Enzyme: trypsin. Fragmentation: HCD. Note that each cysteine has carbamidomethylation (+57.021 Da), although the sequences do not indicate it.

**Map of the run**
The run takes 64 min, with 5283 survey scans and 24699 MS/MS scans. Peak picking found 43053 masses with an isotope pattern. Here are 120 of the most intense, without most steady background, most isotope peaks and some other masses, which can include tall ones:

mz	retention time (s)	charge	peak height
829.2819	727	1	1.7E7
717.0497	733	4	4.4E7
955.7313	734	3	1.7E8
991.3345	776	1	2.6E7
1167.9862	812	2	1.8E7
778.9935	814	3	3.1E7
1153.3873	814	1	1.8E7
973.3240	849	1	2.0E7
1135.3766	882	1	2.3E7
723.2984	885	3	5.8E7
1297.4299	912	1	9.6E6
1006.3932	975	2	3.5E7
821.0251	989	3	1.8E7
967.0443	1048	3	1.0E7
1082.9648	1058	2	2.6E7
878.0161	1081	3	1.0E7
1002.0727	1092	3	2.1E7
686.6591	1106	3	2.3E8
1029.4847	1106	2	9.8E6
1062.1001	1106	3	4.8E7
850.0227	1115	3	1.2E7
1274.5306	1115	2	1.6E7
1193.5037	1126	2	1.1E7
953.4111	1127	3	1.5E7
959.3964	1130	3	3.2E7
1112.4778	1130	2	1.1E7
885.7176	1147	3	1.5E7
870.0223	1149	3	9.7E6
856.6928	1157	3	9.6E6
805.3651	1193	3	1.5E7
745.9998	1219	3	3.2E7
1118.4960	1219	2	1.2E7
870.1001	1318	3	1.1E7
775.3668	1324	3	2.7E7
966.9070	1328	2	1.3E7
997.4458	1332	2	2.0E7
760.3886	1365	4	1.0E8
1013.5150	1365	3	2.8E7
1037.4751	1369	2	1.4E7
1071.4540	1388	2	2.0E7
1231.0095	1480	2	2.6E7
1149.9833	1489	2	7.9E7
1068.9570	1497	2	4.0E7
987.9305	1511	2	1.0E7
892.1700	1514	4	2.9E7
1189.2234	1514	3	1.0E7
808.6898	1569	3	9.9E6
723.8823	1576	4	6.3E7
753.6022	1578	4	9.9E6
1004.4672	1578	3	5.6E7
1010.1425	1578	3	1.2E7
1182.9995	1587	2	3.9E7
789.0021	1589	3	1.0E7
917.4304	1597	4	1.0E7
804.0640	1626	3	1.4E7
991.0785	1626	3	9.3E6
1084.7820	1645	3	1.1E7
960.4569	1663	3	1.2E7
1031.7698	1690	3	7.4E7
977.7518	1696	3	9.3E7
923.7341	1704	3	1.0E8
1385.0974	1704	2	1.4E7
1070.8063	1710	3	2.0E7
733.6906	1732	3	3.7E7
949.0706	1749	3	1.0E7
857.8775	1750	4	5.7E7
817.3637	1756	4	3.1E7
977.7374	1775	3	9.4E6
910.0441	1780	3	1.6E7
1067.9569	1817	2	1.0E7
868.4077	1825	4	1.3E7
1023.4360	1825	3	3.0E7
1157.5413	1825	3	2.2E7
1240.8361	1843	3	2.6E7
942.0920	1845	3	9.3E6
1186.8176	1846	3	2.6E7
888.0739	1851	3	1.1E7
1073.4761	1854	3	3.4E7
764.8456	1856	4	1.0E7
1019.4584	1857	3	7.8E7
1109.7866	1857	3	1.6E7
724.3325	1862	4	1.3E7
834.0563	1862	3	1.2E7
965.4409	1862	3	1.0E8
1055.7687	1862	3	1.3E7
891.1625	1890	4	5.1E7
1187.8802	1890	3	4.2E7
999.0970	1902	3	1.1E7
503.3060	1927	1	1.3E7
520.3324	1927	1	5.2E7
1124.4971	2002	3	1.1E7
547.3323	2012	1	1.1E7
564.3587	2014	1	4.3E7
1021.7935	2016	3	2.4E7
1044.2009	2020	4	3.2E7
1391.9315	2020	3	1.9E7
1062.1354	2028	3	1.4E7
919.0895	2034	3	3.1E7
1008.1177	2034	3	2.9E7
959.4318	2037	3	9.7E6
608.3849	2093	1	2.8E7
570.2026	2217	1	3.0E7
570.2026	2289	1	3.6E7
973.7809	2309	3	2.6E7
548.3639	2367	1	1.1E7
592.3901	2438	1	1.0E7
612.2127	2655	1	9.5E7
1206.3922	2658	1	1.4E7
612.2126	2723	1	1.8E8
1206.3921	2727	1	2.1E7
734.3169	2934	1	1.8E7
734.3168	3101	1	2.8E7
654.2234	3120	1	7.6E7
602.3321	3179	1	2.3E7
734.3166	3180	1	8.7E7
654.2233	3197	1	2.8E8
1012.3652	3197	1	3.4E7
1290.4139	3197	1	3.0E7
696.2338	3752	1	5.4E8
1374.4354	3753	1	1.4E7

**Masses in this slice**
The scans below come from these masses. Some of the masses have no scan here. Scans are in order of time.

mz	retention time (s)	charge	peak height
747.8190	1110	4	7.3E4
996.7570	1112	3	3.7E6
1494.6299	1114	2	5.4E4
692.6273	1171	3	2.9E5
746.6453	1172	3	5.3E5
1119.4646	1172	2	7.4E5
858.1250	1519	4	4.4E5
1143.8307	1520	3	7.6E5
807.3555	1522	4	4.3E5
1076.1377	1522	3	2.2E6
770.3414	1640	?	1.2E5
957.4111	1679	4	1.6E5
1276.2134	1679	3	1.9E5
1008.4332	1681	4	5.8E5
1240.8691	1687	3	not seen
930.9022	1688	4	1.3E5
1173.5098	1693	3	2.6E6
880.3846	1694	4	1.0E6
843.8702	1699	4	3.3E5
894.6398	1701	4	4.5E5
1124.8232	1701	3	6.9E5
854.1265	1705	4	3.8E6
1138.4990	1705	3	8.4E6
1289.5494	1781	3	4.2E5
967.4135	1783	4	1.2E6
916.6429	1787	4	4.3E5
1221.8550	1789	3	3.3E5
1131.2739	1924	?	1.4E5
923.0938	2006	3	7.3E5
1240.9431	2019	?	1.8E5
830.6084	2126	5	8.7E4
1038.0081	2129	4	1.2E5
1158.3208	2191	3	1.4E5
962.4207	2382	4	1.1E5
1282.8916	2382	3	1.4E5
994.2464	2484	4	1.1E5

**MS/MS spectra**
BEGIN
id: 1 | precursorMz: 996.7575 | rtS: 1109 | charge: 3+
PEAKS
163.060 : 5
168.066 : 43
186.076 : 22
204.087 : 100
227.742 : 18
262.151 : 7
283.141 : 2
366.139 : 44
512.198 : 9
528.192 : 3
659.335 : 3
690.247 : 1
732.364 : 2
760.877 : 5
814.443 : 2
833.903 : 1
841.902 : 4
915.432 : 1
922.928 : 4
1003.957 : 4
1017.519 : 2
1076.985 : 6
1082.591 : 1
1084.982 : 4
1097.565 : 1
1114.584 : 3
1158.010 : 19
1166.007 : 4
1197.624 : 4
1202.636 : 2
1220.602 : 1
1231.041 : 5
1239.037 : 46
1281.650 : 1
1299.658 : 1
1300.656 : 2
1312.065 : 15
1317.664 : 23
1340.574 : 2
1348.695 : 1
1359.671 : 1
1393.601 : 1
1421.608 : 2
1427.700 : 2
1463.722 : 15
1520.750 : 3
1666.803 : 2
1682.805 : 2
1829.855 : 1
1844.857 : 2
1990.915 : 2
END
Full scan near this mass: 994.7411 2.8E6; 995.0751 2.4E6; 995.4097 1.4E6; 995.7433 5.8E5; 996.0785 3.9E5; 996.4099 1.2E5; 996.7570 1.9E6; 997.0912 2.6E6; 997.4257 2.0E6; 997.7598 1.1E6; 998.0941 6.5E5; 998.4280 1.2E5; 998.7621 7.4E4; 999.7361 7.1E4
Annotated peaks: 204.09 is HexNAc | 366.14 is HexHexNAc | 168.07 is HexNAc-2H2O | 1317.66 is Y1 | 186.08 is HexNAc-H2O | 1463.72 is Y1+Fuc | 512.20 is HexHexNAcFuc | 262.15 is y2 | 760.88 is Y2++ | 922.93 is Y4++ | 841.90 is Y3++ | 1003.96 is Y5++ | 1114.58 is Y0 | 659.34 is Y1++ | 528.19 is Hex2HexNAc | 1520.75 is Y2 | 1844.86 is Y4 | 1682.81 is Y3 | 283.14 is b3-H2O | 732.36 is Y1+Fuc++ | 814.44 is y7 | 1666.80 is Y2+Fuc | 833.90 is Y2+Fuc++
Possible sequences: {"DGKPLLNDSR, glycosylated (about 1874 Da of glycan, composition uncertain)": "good"}

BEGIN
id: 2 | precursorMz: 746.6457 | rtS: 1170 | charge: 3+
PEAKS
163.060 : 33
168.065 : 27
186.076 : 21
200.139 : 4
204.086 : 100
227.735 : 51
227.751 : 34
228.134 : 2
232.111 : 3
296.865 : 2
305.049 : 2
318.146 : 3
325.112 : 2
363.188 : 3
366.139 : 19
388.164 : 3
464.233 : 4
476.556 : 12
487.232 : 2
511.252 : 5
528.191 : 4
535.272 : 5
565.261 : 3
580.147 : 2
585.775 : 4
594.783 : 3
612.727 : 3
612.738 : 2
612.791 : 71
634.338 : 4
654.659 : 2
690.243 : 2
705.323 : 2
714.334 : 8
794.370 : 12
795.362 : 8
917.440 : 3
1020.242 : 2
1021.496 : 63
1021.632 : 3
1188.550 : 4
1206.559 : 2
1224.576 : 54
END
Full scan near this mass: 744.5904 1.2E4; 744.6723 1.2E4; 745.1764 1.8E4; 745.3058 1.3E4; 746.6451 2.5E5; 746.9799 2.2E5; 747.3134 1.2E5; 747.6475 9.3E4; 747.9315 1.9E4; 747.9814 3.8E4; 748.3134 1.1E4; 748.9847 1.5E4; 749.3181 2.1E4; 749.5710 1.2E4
Annotated peaks: 204.09 is HexNAc | 612.79 is Y1++ | 1021.50 is Y0 | 1224.58 is Y1 | 168.07 is HexNAc-2H2O | 186.08 is HexNAc-H2O | 366.14 is HexHexNAc | 476.56 is Y2+++ | 794.37 is y7 | 714.33 is Y2++ | 795.36 is Y3++ | 535.27 is y5 | 511.25 is Y0++ | 200.14 is a2 | 634.34 is y6 | 464.23 is y4 | 528.19 is Hex2HexNAc | 388.16 is b3 | 363.19 is y3 | 228.13 is b2 | 487.23 is b4
Possible sequences: {"N[Glycan:HexNAc2Hex5]ICVATSEK": "good"}

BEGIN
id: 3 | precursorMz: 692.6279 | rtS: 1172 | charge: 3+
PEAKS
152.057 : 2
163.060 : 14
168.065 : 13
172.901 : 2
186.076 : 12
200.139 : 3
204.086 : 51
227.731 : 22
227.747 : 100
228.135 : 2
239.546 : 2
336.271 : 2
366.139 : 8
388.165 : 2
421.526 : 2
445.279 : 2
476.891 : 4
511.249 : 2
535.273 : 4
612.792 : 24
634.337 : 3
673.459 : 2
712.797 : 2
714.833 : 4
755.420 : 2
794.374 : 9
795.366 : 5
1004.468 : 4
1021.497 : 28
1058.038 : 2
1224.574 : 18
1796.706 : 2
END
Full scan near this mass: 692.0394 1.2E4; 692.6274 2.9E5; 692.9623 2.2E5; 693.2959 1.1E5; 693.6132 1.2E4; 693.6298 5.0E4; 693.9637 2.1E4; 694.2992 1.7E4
Annotated peaks: 204.09 is HexNAc | 1021.50 is Y0 | 612.79 is Y1++ | 1224.57 is Y1 | 168.07 is HexNAc-2H2O | 186.08 is HexNAc-H2O | 794.37 is y7 | 366.14 is HexHexNAc | 795.37 is Y3++ | 535.27 is y5 | 200.14 is a2 | 634.34 is y6 | 228.14 is b2 | 511.25 is Y0++ | 388.17 is b3
Possible sequences: {"N[Glycan:HexNAc2Hex4]ICVATSEK": "good"}

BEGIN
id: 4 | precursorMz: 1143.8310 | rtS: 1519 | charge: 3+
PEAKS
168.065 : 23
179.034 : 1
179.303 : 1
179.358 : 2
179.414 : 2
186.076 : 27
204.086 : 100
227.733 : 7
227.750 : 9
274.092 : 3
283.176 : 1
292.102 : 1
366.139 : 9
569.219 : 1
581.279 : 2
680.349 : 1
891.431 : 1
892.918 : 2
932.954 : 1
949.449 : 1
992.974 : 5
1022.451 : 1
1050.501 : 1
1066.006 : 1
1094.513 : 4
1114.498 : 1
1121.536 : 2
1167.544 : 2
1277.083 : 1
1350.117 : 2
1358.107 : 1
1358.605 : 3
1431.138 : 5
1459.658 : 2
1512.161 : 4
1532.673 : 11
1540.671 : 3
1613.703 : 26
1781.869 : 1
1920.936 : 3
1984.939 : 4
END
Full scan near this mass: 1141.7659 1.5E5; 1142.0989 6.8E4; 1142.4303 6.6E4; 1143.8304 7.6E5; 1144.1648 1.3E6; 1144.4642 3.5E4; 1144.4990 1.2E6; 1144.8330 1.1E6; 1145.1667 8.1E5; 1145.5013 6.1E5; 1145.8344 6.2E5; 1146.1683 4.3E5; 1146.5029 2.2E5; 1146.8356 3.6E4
Annotated peaks: 204.09 is HexNAc | 186.08 is HexNAc-H2O | 168.07 is HexNAc-2H2O | 366.14 is HexHexNAc | 992.97 is Y1++ | 1984.94 is Y1 | 1094.51 is Y2++ | 581.28 is y4 | 1167.54 is y10-H2O | 1121.54 is y10-CH4SO | 1066.01 is Y1+Fuc++ | 283.18 is internal PGK | 680.35 is y5 | 891.43 is Y0++ | 1050.50 is y9-CH4SO | 1781.87 is Y0 | 949.45 is y8-CH4SO | 1114.50 is y9
Possible sequences: {"ISPGKNATGM[Oxidation]EVGWYR, glycosylated (about 1648 Da of glycan, composition uncertain)": "good"}

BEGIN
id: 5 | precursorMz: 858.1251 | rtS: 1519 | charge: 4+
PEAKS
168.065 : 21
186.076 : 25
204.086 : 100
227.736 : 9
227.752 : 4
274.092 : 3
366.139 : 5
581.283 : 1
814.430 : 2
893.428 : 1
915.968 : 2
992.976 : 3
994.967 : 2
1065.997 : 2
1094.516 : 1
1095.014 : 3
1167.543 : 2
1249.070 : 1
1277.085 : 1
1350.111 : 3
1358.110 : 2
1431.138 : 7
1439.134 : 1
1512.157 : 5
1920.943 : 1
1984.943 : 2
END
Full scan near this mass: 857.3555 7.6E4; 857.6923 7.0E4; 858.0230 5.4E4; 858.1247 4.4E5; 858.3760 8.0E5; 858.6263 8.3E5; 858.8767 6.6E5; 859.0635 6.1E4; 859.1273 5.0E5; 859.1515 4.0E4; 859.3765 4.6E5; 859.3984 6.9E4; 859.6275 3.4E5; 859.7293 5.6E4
Annotated peaks: none made
Possible sequences: none found

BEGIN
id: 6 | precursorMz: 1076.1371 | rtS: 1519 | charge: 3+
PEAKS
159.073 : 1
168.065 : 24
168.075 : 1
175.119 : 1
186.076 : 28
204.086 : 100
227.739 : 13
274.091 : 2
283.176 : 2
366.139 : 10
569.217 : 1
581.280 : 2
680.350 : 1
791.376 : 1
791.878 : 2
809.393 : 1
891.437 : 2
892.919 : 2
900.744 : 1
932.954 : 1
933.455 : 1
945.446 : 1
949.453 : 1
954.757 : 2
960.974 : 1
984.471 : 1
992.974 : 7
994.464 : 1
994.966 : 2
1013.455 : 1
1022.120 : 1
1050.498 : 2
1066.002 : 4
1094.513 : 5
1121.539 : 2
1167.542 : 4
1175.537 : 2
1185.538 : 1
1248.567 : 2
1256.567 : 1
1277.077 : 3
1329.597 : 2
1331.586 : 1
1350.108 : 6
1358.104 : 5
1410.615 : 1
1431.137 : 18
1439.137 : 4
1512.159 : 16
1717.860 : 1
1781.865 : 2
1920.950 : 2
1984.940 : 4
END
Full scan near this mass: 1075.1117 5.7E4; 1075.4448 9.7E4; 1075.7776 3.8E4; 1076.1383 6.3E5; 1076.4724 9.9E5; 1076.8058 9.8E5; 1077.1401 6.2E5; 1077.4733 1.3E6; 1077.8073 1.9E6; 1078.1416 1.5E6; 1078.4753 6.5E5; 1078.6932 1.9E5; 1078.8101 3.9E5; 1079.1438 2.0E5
Annotated peaks: 204.09 is HexNAc | 186.08 is HexNAc-H2O | 168.07 is HexNAc-2H2O | 366.14 is HexHexNAc | 992.97 is Y1++ | 1094.51 is Y2++ | 1066.00 is Y1+Fuc++ | 1984.94 is Y1 | 283.18 is internal PGK | 891.44 is Y0++ | 1050.50 is y9-CH4SO | 1121.54 is y10-CH4SO | 581.28 is y4 | 791.88 is y14++ 13C | 1175.54 is Y3++ | 1781.87 is Y0 | 791.38 is y14++ | 175.12 is y1 | 680.35 is y5 | 949.45 is y8-CH4SO | 1013.46 is y8 | 1256.57 is Y4++ | 1185.54 is y10 | 809.39 is y6
Possible sequences: {"ISPGKN[Glycan:HexNAc4Hex3Fuc1]ATGM[Oxidation]EVGWYR": "good"}

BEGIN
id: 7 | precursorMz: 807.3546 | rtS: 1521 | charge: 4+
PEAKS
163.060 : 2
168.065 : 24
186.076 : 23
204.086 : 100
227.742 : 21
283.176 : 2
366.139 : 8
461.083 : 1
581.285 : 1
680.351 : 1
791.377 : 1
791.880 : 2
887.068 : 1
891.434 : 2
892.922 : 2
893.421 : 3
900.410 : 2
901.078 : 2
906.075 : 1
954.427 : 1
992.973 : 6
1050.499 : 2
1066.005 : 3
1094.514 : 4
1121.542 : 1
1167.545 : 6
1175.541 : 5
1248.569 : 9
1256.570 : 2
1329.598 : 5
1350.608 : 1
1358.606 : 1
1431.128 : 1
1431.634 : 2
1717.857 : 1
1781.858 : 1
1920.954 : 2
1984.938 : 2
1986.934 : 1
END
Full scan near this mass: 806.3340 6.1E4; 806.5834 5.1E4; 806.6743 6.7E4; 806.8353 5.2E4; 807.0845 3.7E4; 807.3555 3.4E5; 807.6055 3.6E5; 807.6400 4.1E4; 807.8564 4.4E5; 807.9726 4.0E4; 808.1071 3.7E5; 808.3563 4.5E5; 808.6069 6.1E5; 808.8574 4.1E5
Annotated peaks: 204.09 is HexNAc | 168.07 is HexNAc-2H2O | 186.08 is HexNAc-H2O | 366.14 is HexHexNAc | 992.97 is Y1++ | 1167.55 is y10-H2O | 1175.54 is Y3++ | 1094.51 is Y2++ | 1066.01 is Y1+Fuc++ | 283.18 is internal PGK | 1984.94 is Y1 | 791.88 is y14++ 13C | 891.43 is Y0++ | 1050.50 is y9-CH4SO | 1256.57 is Y4++ | 1781.86 is Y0 | 791.38 is y14++ | 680.35 is y5 | 1121.54 is y10-CH4SO | 581.29 is y4
Possible sequences: {"ISPGKN[Glycan:HexNAc4Hex3Fuc1]ATGM[Oxidation]EVGWYR": "good"}

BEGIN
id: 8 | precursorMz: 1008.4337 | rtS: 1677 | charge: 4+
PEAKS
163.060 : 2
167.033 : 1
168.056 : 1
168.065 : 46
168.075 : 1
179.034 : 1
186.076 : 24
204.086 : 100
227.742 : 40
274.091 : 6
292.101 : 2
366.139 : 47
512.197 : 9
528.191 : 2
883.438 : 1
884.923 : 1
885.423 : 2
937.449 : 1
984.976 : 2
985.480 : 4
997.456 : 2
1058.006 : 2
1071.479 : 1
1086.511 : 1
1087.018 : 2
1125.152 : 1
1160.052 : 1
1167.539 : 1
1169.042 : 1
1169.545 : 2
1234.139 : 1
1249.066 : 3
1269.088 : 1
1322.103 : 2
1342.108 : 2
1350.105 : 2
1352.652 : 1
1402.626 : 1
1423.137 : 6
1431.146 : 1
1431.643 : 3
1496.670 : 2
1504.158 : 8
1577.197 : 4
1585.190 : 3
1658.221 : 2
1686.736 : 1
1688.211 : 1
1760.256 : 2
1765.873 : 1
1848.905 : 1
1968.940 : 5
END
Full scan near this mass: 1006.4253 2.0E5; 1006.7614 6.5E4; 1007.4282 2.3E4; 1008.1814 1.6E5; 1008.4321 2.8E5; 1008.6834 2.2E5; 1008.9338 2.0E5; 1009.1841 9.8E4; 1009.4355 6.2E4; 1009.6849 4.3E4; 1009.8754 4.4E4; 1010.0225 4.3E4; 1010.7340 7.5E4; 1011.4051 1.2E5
Annotated peaks: 204.09 is HexNAc | 366.14 is HexHexNAc | 168.07 is HexNAc-2H2O | 186.08 is HexNAc-H2O | 512.20 is HexHexNAcFuc | 274.09 is NeuAc-H2O | 1968.94 is Y1 | 985.48 is Y1++ 13C | 528.19 is Hex2HexNAc | 984.98 is Y1++ | 292.10 is NeuAc | 997.46 is y8 | 1058.01 is Y1+Fuc++ | 1169.55 is y10 | 1167.54 is Y3++ | 883.44 is Y0++ | 1086.51 is b11 | 1765.87 is Y0
Possible sequences: {"ISPGKN[Glycan:HexNAc5Hex5Fuc1NeuAc1]ATGMEVGWYR as its M+2 isotope": "good"}

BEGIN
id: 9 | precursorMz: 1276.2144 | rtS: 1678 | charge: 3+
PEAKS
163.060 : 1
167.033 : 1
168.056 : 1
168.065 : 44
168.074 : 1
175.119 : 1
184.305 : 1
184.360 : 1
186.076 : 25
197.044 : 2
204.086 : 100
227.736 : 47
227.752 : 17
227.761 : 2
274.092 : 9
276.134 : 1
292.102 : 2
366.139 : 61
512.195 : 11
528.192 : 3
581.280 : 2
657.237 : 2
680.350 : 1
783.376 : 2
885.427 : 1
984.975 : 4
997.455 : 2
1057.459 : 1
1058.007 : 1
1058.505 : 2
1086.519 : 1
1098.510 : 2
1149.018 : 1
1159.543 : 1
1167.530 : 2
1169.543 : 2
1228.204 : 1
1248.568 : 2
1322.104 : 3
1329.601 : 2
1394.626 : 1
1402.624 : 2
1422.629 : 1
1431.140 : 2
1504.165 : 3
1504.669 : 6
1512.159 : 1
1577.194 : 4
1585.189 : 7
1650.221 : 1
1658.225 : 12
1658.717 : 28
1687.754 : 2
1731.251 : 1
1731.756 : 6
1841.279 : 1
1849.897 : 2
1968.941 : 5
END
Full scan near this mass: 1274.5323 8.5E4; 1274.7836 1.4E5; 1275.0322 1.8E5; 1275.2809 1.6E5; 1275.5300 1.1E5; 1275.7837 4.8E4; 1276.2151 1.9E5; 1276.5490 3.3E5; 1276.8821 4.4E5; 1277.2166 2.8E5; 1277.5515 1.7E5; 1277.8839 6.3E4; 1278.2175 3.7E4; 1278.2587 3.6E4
Annotated peaks: 204.09 is HexNAc | 366.14 is HexHexNAc | 168.07 is HexNAc-2H2O | 186.08 is HexNAc-H2O | 512.20 is HexHexNAcFuc | 274.09 is NeuAc-H2O | 1968.94 is Y1 | 984.98 is Y1++ | 528.19 is Hex2HexNAc | 292.10 is NeuAc | 1058.51 is Y1+Fuc++ 13C | 1248.57 is Y4++ | 1329.60 is Y5++ | 657.24 is HexHexNAcNeuAc | 1169.54 is y10 | 1098.51 is y9 | 1167.53 is Y3++ | 783.38 is y14++ | 581.28 is y4 | 997.46 is y8 | 680.35 is y5 | 1159.54 is Y2+Fuc++ | 1394.63 is y12-NH3 | 175.12 is y1 | 1058.01 is Y1+Fuc++ | 1086.52 is b11
Possible sequences: {"ISPGKN[Glycan:HexNAc4Hex5Fuc1NeuAc1]ATGMEVGWYR as its M+1 isotope": "good"}

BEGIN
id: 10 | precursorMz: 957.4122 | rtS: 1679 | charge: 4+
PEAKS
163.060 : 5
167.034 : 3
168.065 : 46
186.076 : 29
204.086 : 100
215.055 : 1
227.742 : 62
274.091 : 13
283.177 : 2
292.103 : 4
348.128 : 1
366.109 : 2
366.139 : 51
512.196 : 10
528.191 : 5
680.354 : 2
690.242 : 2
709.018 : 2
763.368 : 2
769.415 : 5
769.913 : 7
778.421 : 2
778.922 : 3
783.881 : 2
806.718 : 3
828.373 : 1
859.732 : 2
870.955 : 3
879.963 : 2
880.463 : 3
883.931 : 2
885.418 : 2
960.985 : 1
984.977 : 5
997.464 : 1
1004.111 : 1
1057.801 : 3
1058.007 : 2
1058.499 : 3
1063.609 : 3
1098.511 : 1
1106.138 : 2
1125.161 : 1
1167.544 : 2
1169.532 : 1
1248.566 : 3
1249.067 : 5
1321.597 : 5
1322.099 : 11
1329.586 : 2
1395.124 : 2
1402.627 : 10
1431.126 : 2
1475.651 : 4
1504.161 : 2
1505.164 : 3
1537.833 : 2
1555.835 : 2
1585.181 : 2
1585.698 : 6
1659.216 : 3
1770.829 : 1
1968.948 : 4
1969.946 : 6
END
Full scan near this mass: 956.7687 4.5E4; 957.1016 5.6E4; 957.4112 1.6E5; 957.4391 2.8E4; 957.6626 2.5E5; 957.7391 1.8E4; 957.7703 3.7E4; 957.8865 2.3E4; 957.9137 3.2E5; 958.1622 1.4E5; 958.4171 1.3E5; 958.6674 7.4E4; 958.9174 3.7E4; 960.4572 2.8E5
Annotated peaks: 204.09 is HexNAc | 366.14 is HexHexNAc | 168.07 is HexNAc-2H2O | 186.08 is HexNAc-H2O | 274.09 is NeuAc-H2O | 512.20 is HexHexNAcFuc | 1969.95 is Y1 13C | 984.98 is Y1++ | 1249.07 is Y4++ 13C | 769.42 is b8 | 528.19 is Hex2HexNAc | 292.10 is NeuAc | 1968.95 is Y1 | 1248.57 is Y4++ | 1058.01 is Y1+Fuc++ | 1329.59 is Y5++ | 1167.54 is Y3++ | 283.18 is internal PGK | 680.35 is y5 | 997.46 is y8 | 1169.53 is y10 | 1098.51 is y9
Possible sequences: {"ISPGKN[Glycan:HexNAc4Hex5Fuc1NeuAc1]ATGMEVGWYR as its M+1 isotope": "good"}

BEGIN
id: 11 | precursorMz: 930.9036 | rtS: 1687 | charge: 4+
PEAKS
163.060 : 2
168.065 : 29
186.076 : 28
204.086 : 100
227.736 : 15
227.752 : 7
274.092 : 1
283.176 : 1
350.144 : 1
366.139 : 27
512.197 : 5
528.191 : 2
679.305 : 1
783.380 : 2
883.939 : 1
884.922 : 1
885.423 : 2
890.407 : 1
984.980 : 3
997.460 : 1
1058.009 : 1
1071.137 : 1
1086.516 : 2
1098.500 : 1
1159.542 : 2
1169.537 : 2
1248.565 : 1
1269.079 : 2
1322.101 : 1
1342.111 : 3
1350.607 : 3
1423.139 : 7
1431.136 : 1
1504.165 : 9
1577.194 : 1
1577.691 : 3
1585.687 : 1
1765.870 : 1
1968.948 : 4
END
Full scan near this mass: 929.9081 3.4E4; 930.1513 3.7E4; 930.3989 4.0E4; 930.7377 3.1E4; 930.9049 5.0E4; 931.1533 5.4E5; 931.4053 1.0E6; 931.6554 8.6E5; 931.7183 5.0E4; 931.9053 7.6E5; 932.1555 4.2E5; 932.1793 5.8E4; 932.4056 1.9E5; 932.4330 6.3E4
Annotated peaks: 204.09 is HexNAc | 168.07 is HexNAc-2H2O | 186.08 is HexNAc-H2O | 366.14 is HexHexNAc | 1968.95 is Y1 | 984.98 is Y1++ | 1086.52 is b11 | 528.19 is Hex2HexNAc | 783.38 is y14++ | 1169.54 is y10 | 283.18 is internal PGK | 274.09 is NeuAc-H2O | 997.46 is y8 | 1765.87 is Y0 | 1098.50 is y9 | 1248.57 is Y4++
Possible sequences: {"ISPGKNATGMEVGWYR with an N-glycan of about 1955 Da, composition not settled": "good"}

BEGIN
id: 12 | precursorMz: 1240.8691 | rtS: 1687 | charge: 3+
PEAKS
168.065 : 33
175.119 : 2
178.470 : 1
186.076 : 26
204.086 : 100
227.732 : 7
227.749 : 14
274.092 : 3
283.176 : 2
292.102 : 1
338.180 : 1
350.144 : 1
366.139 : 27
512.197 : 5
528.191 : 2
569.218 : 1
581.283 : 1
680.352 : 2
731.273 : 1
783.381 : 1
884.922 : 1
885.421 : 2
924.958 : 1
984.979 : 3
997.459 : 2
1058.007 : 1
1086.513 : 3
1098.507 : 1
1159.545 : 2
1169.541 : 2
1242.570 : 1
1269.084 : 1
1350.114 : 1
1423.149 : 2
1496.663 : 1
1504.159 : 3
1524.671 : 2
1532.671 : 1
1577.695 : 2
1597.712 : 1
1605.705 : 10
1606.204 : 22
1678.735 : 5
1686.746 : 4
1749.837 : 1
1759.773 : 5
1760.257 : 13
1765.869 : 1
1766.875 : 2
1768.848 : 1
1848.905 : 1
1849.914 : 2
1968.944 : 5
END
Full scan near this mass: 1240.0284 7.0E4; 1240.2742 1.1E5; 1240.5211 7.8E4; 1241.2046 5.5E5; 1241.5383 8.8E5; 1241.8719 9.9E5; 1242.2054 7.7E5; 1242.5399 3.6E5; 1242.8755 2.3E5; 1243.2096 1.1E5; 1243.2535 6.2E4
Annotated peaks: 204.09 is HexNAc | 168.07 is HexNAc-2H2O | 366.14 is HexHexNAc | 186.08 is HexNAc-H2O | 1968.94 is Y1 | 274.09 is NeuAc-H2O | 984.98 is Y1++ | 680.35 is y5 | 997.46 is y8 | 283.18 is internal PGK | 1766.88 is Y0 13C | 1169.54 is y10 | 175.12 is y1 | 528.19 is Hex2HexNAc | 1098.51 is y9 | 292.10 is NeuAc | 1765.87 is Y0 | 783.38 is y14++ | 581.28 is y4 | 338.18 is y2
Possible sequences: {"ISPGKNATGMEVGWYR with an N-glycan of about 1955 Da, composition not settled": "good"}

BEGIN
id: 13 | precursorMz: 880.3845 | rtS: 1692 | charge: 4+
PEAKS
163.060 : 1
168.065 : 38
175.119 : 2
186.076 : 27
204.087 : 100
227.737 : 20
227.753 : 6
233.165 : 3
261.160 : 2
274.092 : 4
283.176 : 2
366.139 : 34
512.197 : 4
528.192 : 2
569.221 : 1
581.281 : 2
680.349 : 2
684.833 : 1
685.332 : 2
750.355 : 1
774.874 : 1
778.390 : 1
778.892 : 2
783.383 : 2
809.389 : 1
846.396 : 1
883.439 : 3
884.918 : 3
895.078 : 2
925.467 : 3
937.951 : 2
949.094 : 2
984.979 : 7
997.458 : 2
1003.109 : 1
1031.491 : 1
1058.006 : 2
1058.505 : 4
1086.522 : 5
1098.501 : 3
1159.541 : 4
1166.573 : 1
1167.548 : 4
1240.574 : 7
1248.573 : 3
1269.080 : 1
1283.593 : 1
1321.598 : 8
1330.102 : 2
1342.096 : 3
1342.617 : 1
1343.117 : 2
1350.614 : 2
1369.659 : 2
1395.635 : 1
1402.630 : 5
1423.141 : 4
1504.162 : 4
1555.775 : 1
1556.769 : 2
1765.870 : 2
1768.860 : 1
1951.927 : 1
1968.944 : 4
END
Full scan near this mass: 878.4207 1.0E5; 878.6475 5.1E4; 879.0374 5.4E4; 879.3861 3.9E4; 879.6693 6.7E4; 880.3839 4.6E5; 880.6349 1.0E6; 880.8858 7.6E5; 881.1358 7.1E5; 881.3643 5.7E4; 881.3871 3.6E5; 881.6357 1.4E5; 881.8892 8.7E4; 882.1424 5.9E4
Annotated peaks: 204.09 is HexNAc | 168.07 is HexNAc-2H2O | 366.14 is HexHexNAc | 186.08 is HexNAc-H2O | 984.98 is Y1++ | 1086.52 is b11 | 1968.94 is Y1 | 1167.55 is Y3++ | 1159.54 is Y2+Fuc++ | 1058.51 is Y1+Fuc++ 13C | 512.20 is HexHexNAcFuc | 1098.50 is y9 | 1248.57 is Y4++ | 883.44 is Y0++ | 783.38 is y14++ | 997.46 is y8 | 528.19 is Hex2HexNAc | 1058.01 is Y1+Fuc++ | 283.18 is internal PGK | 175.12 is y1 | 581.28 is y4 | 680.35 is y5 | 1765.87 is Y0 | 809.39 is y6 | 1283.59 is y11 | 774.87 is y14-NH3++
Possible sequences: {"ISPGKNATGMEVGWYR with an N-glycan of about 1753 Da, composition not settled": "good"}

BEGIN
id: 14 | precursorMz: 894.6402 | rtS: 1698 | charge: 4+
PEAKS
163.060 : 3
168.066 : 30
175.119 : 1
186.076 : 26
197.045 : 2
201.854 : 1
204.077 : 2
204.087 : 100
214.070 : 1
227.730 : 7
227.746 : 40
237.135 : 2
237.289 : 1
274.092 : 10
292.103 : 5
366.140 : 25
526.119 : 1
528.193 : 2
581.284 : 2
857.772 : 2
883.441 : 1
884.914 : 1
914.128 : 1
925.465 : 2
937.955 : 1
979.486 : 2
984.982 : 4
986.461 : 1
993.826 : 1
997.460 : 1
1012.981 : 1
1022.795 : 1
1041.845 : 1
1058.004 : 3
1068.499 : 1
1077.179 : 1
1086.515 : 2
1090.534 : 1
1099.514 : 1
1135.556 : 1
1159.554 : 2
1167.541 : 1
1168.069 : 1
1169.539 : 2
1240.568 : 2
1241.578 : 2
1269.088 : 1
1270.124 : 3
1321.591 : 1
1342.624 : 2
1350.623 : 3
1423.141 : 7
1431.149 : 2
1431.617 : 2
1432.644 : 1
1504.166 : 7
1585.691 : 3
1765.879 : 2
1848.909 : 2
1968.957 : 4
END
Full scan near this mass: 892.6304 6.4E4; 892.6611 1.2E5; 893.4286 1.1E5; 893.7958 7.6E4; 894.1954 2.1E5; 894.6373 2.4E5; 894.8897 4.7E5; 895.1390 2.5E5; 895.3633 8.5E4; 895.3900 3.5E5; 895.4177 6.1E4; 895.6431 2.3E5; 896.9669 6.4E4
Annotated peaks: 204.09 is HexNAc | 168.07 is HexNAc-2H2O | 186.08 is HexNAc-H2O | 366.14 is HexHexNAc | 1968.96 is Y1 | 984.98 is Y1++ | 1058.00 is Y1+Fuc++ | 1765.88 is Y0 | 528.19 is Hex2HexNAc | 1169.54 is y10 | 1086.52 is b11 | 1159.55 is Y2+Fuc++ | 581.28 is y4 | 175.12 is y1 | 883.44 is Y0++ | 1167.54 is Y3++ | 997.46 is y8 | 1068.50 is b11-H2O
Possible sequences: {"ISPGKNATGMEVGWYR, glycosylated (about 1810 Da of glycan, composition uncertain)": "good"}

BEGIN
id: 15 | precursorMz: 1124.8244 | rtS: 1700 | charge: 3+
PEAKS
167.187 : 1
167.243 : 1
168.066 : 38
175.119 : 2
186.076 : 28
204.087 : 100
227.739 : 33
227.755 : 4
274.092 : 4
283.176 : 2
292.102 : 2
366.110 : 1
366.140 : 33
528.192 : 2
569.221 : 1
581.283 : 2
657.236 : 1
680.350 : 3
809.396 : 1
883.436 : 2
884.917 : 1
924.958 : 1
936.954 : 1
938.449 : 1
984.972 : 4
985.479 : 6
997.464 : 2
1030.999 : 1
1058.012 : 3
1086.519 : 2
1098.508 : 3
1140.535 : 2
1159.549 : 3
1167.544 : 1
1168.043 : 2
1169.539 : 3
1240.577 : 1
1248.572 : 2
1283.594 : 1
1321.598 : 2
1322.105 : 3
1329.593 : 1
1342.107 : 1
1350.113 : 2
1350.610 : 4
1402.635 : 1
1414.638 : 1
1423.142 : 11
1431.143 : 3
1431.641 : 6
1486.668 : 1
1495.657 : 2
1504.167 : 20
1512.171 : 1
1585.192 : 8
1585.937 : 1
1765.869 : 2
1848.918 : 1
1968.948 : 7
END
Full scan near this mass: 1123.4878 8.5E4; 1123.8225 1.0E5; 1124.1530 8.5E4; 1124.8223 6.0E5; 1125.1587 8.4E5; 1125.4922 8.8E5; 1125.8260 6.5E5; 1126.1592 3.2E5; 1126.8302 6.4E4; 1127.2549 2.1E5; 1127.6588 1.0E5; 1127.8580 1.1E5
Annotated peaks: 204.09 is HexNAc | 168.07 is HexNAc-2H2O | 366.14 is HexHexNAc | 186.08 is HexNAc-H2O | 1968.95 is Y1 | 985.48 is Y1++ 13C | 984.97 is Y1++ | 1169.54 is y10 | 1058.01 is Y1+Fuc++ | 1098.51 is y9 | 1159.55 is Y2+Fuc++ | 680.35 is y5 | 997.46 is y8 | 1765.87 is Y0 | 1086.52 is b11 | 1168.04 is Y3++ 13C | 883.44 is Y0++ | 528.19 is Hex2HexNAc | 283.18 is internal PGK | 1248.57 is Y4++ | 175.12 is y1 | 581.28 is y4 | 809.40 is y6 | 1283.59 is y11 | 1167.54 is Y3++ | 1329.59 is Y5++
Possible sequences: {"ISPGKNATGMEVGWYR plus an N-glycan near 1607 Da; its composition is open": "good"}

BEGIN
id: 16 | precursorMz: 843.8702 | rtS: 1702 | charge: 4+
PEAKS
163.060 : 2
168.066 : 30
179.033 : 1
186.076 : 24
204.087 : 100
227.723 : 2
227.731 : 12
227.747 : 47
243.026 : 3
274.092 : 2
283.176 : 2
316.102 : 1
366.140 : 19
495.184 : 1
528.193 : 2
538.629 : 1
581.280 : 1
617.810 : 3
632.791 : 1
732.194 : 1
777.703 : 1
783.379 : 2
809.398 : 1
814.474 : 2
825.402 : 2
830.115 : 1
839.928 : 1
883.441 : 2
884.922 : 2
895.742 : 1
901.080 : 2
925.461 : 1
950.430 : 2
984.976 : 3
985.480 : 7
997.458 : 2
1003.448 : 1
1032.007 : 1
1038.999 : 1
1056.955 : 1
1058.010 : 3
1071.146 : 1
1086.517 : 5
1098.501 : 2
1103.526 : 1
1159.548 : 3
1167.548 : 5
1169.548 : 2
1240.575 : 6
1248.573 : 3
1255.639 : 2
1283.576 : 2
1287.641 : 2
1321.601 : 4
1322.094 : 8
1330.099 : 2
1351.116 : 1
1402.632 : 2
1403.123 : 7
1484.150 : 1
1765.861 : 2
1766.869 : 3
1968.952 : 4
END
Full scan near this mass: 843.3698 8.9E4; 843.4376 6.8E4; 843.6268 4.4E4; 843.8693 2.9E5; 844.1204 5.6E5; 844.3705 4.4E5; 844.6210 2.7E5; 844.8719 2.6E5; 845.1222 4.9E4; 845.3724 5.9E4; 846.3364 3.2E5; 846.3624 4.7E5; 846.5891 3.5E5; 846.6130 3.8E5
Annotated peaks: 204.09 is HexNAc | 168.07 is HexNAc-2H2O | 186.08 is HexNAc-H2O | 366.14 is HexHexNAc | 1086.52 is b11 | 1167.55 is Y3++ | 1968.95 is Y1 | 1058.01 is Y1+Fuc++ | 1766.87 is Y0 13C | 984.98 is Y1++ | 1248.57 is Y4++ | 1159.55 is Y2+Fuc++ | 1169.55 is y10 | 997.46 is y8 | 783.38 is y14++ | 1098.50 is y9 | 1765.86 is Y0 | 1283.58 is y11 | 283.18 is internal PGK | 883.44 is Y0++ | 528.19 is Hex2HexNAc | 809.40 is y6 | 581.28 is y4
Possible sequences: {"ISPGKN[Glycan:HexNAc4Hex4Fuc1]ATGMEVGWYR": "good"}

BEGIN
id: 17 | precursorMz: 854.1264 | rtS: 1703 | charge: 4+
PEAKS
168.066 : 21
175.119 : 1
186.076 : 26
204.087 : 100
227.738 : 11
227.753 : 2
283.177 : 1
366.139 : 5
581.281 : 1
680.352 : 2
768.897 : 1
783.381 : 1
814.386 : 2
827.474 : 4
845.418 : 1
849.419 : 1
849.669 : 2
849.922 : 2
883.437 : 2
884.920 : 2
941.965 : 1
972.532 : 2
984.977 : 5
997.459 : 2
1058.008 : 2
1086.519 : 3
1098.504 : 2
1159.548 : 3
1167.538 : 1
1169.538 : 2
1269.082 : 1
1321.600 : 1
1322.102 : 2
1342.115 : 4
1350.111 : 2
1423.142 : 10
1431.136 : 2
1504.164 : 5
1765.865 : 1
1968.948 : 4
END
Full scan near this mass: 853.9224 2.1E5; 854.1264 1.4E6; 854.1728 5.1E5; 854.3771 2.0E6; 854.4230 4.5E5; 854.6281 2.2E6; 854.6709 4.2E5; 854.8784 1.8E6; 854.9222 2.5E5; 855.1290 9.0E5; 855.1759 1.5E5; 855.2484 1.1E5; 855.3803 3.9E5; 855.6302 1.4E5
Annotated peaks: 204.09 is HexNAc | 186.08 is HexNAc-H2O | 168.07 is HexNAc-2H2O | 366.14 is HexHexNAc | 984.98 is Y1++ | 1968.95 is Y1 | 1086.52 is b11 | 1159.55 is Y2+Fuc++ | 1058.01 is Y1+Fuc++ | 1169.54 is y10 | 1098.50 is y9 | 997.46 is y8 | 680.35 is y5 | 883.44 is Y0++ | 283.18 is internal PGK | 1765.87 is Y0 | 783.38 is y14++ | 175.12 is y1 | 581.28 is y4 | 1167.54 is Y3++
Possible sequences: {"ISPGKN[Glycan:HexNAc5Hex3Fuc1]ATGMEVGWYR": "good"}

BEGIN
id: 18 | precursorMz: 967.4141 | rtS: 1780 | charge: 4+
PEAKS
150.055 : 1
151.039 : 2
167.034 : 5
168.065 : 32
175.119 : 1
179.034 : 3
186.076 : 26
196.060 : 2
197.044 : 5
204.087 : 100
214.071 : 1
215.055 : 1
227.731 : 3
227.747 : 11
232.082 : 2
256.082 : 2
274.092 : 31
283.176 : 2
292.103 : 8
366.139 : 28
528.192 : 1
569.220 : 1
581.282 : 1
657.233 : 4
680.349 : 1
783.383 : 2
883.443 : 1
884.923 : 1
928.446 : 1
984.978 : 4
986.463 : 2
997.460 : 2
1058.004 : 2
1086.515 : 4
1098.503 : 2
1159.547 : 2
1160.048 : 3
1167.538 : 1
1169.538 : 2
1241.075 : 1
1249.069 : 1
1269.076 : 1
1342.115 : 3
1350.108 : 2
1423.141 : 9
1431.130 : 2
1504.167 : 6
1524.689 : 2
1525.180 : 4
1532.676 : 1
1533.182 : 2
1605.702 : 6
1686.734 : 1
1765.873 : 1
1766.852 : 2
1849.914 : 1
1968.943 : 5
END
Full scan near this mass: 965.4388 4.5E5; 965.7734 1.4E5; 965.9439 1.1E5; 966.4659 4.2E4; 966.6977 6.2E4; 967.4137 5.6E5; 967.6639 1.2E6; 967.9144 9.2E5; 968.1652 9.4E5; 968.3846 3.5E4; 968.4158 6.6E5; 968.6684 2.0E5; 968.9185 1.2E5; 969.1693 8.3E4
Annotated peaks: 204.09 is HexNAc | 168.07 is HexNAc-2H2O | 274.09 is NeuAc-H2O | 366.14 is HexHexNAc | 186.08 is HexNAc-H2O | 292.10 is NeuAc | 1968.94 is Y1 | 984.98 is Y1++ | 1086.52 is b11 | 657.23 is HexHexNAcNeuAc | 1160.05 is Y2+Fuc++ 13C | 1169.54 is y10 | 997.46 is y8 | 1058.00 is Y1+Fuc++ | 1159.55 is Y2+Fuc++ | 1098.50 is y9 | 283.18 is internal PGK | 783.38 is y14++ | 883.44 is Y0++ | 581.28 is y4 | 680.35 is y5 | 1167.54 is Y3++ | 1765.87 is Y0 | 528.19 is Hex2HexNAc | 175.12 is y1
Possible sequences: {"ISPGKN[Glycan:HexNAc5Hex4Fuc1NeuAc1]ATGMEVGWYR": "good"}

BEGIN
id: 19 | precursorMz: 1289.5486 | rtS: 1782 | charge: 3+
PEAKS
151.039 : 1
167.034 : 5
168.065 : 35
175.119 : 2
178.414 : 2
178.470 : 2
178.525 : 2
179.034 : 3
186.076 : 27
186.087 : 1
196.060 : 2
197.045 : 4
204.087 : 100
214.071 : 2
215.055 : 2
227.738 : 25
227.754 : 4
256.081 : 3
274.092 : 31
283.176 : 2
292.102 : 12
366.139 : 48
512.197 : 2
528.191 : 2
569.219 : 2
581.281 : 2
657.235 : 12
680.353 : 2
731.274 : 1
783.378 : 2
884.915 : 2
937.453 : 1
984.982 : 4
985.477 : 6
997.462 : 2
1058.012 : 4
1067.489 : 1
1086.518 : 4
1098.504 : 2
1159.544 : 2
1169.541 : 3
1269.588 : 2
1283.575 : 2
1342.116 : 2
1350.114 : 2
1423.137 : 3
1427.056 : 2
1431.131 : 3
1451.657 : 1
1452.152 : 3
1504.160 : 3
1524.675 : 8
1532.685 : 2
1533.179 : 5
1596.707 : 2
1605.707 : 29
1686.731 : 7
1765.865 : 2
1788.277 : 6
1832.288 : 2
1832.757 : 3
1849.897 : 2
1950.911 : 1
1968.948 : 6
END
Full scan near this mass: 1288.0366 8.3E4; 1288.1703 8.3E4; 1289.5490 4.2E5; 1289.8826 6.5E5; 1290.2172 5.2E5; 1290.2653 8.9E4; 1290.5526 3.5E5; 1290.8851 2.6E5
Annotated peaks: 204.09 is HexNAc | 366.14 is HexHexNAc | 168.07 is HexNAc-2H2O | 274.09 is NeuAc-H2O | 186.08 is HexNAc-H2O | 657.24 is HexHexNAcNeuAc | 292.10 is NeuAc | 985.48 is Y1++ 13C | 1968.95 is Y1 | 1058.01 is Y1+Fuc++ | 984.98 is Y1++ | 1086.52 is b11 | 1169.54 is y10 | 997.46 is y8 | 680.35 is y5 | 581.28 is y4 | 1765.87 is Y0 | 283.18 is internal PGK | 1098.50 is y9 | 783.38 is y14++ | 175.12 is y1 | 512.20 is HexHexNAcFuc | 1159.54 is Y2+Fuc++ | 528.19 is Hex2HexNAc | 1283.58 is y11 | 1451.66 is y13-NH3 | 186.09 is internal NA
Possible sequences: {"ISPGKN[Glycan:HexNAc5Hex4Fuc1NeuAc1]ATGMEVGWYR": "good"}

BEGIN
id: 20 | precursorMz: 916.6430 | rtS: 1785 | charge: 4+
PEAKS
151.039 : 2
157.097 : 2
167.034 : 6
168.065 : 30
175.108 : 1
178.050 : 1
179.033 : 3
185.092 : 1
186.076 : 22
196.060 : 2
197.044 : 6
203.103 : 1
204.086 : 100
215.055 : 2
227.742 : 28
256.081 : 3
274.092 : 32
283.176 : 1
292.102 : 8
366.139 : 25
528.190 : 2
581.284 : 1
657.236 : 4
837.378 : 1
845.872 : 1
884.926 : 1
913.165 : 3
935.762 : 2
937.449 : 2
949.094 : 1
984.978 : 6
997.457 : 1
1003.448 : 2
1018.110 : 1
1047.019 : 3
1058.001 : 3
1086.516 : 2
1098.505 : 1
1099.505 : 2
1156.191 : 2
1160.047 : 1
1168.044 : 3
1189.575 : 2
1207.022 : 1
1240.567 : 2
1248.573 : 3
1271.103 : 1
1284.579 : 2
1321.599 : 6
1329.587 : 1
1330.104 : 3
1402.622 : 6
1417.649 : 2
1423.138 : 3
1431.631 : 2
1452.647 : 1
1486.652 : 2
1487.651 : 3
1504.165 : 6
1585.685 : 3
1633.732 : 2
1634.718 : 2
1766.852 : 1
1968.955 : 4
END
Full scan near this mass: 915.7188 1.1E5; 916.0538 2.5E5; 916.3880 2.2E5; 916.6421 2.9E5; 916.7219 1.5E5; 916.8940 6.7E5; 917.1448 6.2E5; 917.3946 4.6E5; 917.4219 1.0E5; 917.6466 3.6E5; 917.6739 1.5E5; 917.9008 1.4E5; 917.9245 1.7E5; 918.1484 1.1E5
Annotated peaks: 204.09 is HexNAc | 274.09 is NeuAc-H2O | 168.07 is HexNAc-2H2O | 366.14 is HexHexNAc | 186.08 is HexNAc-H2O | 292.10 is NeuAc | 984.98 is Y1++ | 1968.96 is Y1 | 657.24 is HexHexNAcNeuAc | 1248.57 is Y4++ | 1058.00 is Y1+Fuc++ | 528.19 is Hex2HexNAc | 1086.52 is b11 | 157.10 is internal VG | 1099.51 is y9 13C | 581.28 is y4 | 1098.51 is y9 | 1329.59 is Y5++ | 997.46 is y8 | 283.18 is internal PGK | 185.09 is internal SP
Possible sequences: {"ISPGKN[Glycan:HexNAc4Hex4Fuc1NeuAc1]ATGMEVGWYR": "good"}

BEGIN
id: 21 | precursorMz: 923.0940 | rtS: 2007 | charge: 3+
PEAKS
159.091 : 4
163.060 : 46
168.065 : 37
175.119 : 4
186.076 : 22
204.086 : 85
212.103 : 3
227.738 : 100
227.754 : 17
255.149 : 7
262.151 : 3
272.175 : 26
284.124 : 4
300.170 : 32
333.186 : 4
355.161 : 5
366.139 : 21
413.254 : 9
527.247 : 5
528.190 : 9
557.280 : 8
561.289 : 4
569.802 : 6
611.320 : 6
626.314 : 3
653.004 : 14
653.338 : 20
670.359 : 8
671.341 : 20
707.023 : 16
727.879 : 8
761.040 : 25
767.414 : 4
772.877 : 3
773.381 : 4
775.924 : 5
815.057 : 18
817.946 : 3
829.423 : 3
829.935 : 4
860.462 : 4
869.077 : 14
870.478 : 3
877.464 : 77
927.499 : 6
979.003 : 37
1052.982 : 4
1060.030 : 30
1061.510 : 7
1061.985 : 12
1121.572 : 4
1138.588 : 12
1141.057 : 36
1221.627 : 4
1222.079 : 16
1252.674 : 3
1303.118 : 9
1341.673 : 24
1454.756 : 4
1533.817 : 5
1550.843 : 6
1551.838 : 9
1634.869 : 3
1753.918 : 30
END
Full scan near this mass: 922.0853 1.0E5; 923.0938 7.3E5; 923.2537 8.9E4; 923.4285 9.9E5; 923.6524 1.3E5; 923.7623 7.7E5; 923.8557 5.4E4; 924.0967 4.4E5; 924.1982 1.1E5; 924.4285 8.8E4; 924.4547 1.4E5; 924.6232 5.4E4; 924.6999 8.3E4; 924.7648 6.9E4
Annotated peaks: 204.09 is HexNAc | 877.46 is Y1++ | 979.00 is Y2++ | 168.07 is HexNAc-2H2O | 1141.06 is Y4++ | 300.17 is b2 | 1753.92 is Y1 | 1060.03 is Y3++ | 272.18 is a2 | 761.04 is Y4+++ | 186.08 is HexNAc-H2O | 366.14 is HexHexNAc | 653.34 is y6-NH3 | 815.06 is Y5+++ | 707.02 is Y3+++ | 1222.08 is Y5++ | 653.00 is Y2+++ | 1138.59 is y11 | 528.19 is Hex2HexNAc | 1551.84 is Y0 13C | 413.25 is b3 | 557.28 is y5 | 670.36 is y6 | 569.80 is y11++ | 1550.84 is Y0 | 927.50 is y9 | 775.92 is Y0++ | 175.12 is y1 | 1121.57 is y11-NH3 | 333.19 is y3 | 159.09 is imm W | 561.29 is y11-NH3++ | 212.10 is internal PN | 262.15 is y2 | 870.48 is y8
Possible sequences: {"WLLPN[Glycan:HexNAc2Hex5]GTVLSHASR": "good"}

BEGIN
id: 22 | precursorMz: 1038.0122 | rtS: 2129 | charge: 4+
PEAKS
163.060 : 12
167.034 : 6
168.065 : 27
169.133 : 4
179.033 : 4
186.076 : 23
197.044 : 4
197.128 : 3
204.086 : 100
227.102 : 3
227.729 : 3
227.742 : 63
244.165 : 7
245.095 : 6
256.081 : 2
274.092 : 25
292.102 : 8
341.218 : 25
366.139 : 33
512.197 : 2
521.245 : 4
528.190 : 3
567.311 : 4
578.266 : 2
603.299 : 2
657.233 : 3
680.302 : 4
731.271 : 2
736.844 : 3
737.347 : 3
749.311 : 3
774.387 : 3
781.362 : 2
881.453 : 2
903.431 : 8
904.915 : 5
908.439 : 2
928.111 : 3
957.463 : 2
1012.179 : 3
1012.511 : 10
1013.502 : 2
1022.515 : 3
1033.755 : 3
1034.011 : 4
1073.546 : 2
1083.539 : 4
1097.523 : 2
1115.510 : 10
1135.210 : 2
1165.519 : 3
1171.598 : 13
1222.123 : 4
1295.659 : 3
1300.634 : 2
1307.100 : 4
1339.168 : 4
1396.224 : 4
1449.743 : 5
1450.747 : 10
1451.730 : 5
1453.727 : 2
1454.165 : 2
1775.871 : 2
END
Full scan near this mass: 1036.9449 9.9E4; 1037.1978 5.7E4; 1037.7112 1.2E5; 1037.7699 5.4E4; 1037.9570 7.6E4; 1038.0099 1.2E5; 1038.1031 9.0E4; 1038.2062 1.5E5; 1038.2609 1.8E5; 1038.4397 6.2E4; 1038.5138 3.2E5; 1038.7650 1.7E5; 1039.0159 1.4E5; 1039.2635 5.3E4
Annotated peaks: 341.22 is y3 | 1171.60 is y23++ | 1115.51 is b11 | 1012.51 is y29+++ 13C | 903.43 is b9 | 244.17 is y2 | 1222.12 is y24++ | 1339.17 is y26++ | 567.31 is y5 | 1034.01 is p-NH3++++ 13C | 521.25 is b5 | 680.30 is b13++ | 1012.18 is y29+++ | 1033.76 is p-NH3++++ | 774.39 is b8 | 737.35 is b14++ 13C | 1295.66 is y25++ | 736.84 is b14++ | 578.27 is b6 | 957.46 is y19-H2O++ | 1073.55 is y21++
Possible sequences: {"APSHQGPVEPDPM[Oxidation]LSFTPVTLQSRPEPSSGDGAPVPEPPK": "good"}

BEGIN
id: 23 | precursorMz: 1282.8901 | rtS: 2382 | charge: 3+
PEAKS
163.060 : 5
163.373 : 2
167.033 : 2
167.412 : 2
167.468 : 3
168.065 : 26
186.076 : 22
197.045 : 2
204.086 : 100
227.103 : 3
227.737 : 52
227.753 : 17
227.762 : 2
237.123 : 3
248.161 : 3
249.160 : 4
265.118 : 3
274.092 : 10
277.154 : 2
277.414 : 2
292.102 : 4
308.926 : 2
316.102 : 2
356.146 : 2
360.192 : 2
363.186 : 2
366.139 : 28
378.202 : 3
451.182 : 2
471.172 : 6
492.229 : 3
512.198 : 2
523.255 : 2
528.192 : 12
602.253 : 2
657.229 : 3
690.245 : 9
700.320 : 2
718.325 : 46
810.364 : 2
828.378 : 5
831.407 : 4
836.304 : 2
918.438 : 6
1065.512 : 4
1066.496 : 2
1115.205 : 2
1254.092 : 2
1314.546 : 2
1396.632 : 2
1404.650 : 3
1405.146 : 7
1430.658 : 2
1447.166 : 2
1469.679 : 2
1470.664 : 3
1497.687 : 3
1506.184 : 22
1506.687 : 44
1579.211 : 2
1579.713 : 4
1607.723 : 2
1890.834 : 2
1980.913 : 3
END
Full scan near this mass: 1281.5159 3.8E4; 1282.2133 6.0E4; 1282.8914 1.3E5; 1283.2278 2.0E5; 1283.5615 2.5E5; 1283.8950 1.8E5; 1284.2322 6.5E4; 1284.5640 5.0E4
Annotated peaks: 204.09 is HexNAc | 718.33 is y6 | 1506.69 is Y1++ 13C | 366.14 is HexHexNAc | 168.07 is HexNAc-2H2O | 186.08 is HexNAc-H2O | 1506.18 is Y1++ | 528.19 is Hex2HexNAc | 1405.15 is Y0++ 13C | 471.17 is internal PEED | 918.44 is y8 | 828.38 is b7 | 1579.71 is Y1+Fuc++ 13C | 1065.51 is y9 | 249.16 is a2 | 831.41 is y7 | 492.23 is y4 | 378.20 is b3 | 237.12 is internal YT-CO | 248.16 is y2 | 1404.65 is Y0++ | 1980.91 is y17 | 265.12 is internal YT | 227.10 is internal PE | 363.19 is y3 | 810.36 is b7-H2O | 277.15 is b2 | 512.20 is HexHexNAcFuc | 523.26 is b4-H2O | 360.19 is b3-H2O | 451.18 is internal TYAD | 356.15 is internal PEE | 700.32 is y6-H2O | 602.25 is internal PNDFQ | 1607.72 is Y2++ | 1579.21 is Y1+Fuc++
Possible sequences: {"IYTYADTPNDFQLSNFSLPEEDTK with an N-glycan of about 1038 Da, composition not settled": "good"}

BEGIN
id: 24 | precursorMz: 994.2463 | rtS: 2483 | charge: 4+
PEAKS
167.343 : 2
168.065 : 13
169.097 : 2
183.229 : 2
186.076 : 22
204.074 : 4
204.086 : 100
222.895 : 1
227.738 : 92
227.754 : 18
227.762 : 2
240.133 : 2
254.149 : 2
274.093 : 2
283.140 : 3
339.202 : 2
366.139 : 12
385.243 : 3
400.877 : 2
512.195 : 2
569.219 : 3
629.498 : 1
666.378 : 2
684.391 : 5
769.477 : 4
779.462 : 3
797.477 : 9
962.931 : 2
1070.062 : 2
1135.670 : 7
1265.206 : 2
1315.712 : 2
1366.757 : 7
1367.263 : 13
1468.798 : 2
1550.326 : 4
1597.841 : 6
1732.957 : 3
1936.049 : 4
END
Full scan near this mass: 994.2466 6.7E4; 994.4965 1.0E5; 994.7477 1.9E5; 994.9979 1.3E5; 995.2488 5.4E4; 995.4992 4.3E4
Annotated peaks: none made
Possible sequences: unassigned

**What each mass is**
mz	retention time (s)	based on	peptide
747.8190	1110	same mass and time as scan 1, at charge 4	DGKPLLNDSR plus an N-glycan near 1874 Da; its composition is open
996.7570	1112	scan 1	DGKPLLNDSR plus an N-glycan near 1874 Da; its composition is open
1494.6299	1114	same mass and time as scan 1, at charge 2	DGKPLLNDSR, glycosylated (about 1874 Da of glycan, composition uncertain)
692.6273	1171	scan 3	N[Glycan:HexNAc2Hex4]ICVATSEK
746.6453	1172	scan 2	N[Glycan:HexNAc2Hex5]ICVATSEK
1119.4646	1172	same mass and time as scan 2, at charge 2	N[Glycan:HexNAc2Hex5]ICVATSEK
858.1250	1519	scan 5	unlabelled
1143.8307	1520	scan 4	ISPGKNATGM[Oxidation]EVGWYR with an N-glycan of about 1648 Da, composition not settled
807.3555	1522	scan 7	ISPGKN[Glycan:HexNAc4Hex3Fuc1]ATGM[Oxidation]EVGWYR
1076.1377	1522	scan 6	ISPGKN[Glycan:HexNAc4Hex3Fuc1]ATGM[Oxidation]EVGWYR
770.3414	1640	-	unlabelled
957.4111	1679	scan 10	ISPGKN[Glycan:HexNAc4Hex5Fuc1NeuAc1]ATGMEVGWYR as its M+1 isotope
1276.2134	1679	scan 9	ISPGKN[Glycan:HexNAc4Hex5Fuc1NeuAc1]ATGMEVGWYR as its M+1 isotope
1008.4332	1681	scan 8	ISPGKN[Glycan:HexNAc5Hex5Fuc1NeuAc1]ATGMEVGWYR as its M+2 isotope
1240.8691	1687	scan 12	ISPGKNATGMEVGWYR carrying about 1955 Da of N-glycan of unsettled composition
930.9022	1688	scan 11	ISPGKNATGMEVGWYR, glycosylated (about 1955 Da of glycan, composition uncertain)
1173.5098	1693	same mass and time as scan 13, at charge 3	ISPGKNATGMEVGWYR plus an N-glycan near 1753 Da; its composition is open
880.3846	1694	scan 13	ISPGKNATGMEVGWYR plus an N-glycan near 1753 Da; its composition is open
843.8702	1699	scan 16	ISPGKN[Glycan:HexNAc4Hex4Fuc1]ATGMEVGWYR
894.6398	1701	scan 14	ISPGKNATGMEVGWYR with an N-glycan of about 1810 Da, composition not settled
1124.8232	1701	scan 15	ISPGKNATGMEVGWYR plus an N-glycan near 1607 Da; its composition is open
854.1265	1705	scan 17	ISPGKN[Glycan:HexNAc5Hex3Fuc1]ATGMEVGWYR
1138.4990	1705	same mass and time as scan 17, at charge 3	ISPGKN[Glycan:HexNAc5Hex3Fuc1]ATGMEVGWYR
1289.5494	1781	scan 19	ISPGKN[Glycan:HexNAc5Hex4Fuc1NeuAc1]ATGMEVGWYR
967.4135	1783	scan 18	ISPGKN[Glycan:HexNAc5Hex4Fuc1NeuAc1]ATGMEVGWYR
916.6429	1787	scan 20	ISPGKN[Glycan:HexNAc4Hex4Fuc1NeuAc1]ATGMEVGWYR
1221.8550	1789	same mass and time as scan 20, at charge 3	ISPGKN[Glycan:HexNAc4Hex4Fuc1NeuAc1]ATGMEVGWYR
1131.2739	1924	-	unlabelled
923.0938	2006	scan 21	WLLPN[Glycan:HexNAc2Hex5]GTVLSHASR
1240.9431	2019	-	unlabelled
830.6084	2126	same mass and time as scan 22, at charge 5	APSHQGPVEPDPM[Oxidation]LSFTPVTLQSRPEPSSGDGAPVPEPPK
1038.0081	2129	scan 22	APSHQGPVEPDPM[Oxidation]LSFTPVTLQSRPEPSSGDGAPVPEPPK
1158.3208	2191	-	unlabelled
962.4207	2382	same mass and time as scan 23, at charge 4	IYTYADTPNDFQLSNFSLPEEDTK with an N-glycan of about 1038 Da, composition not settled
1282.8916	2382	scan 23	IYTYADTPNDFQLSNFSLPEEDTK, glycosylated (about 1038 Da of glycan, composition uncertain)
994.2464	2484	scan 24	unlabelled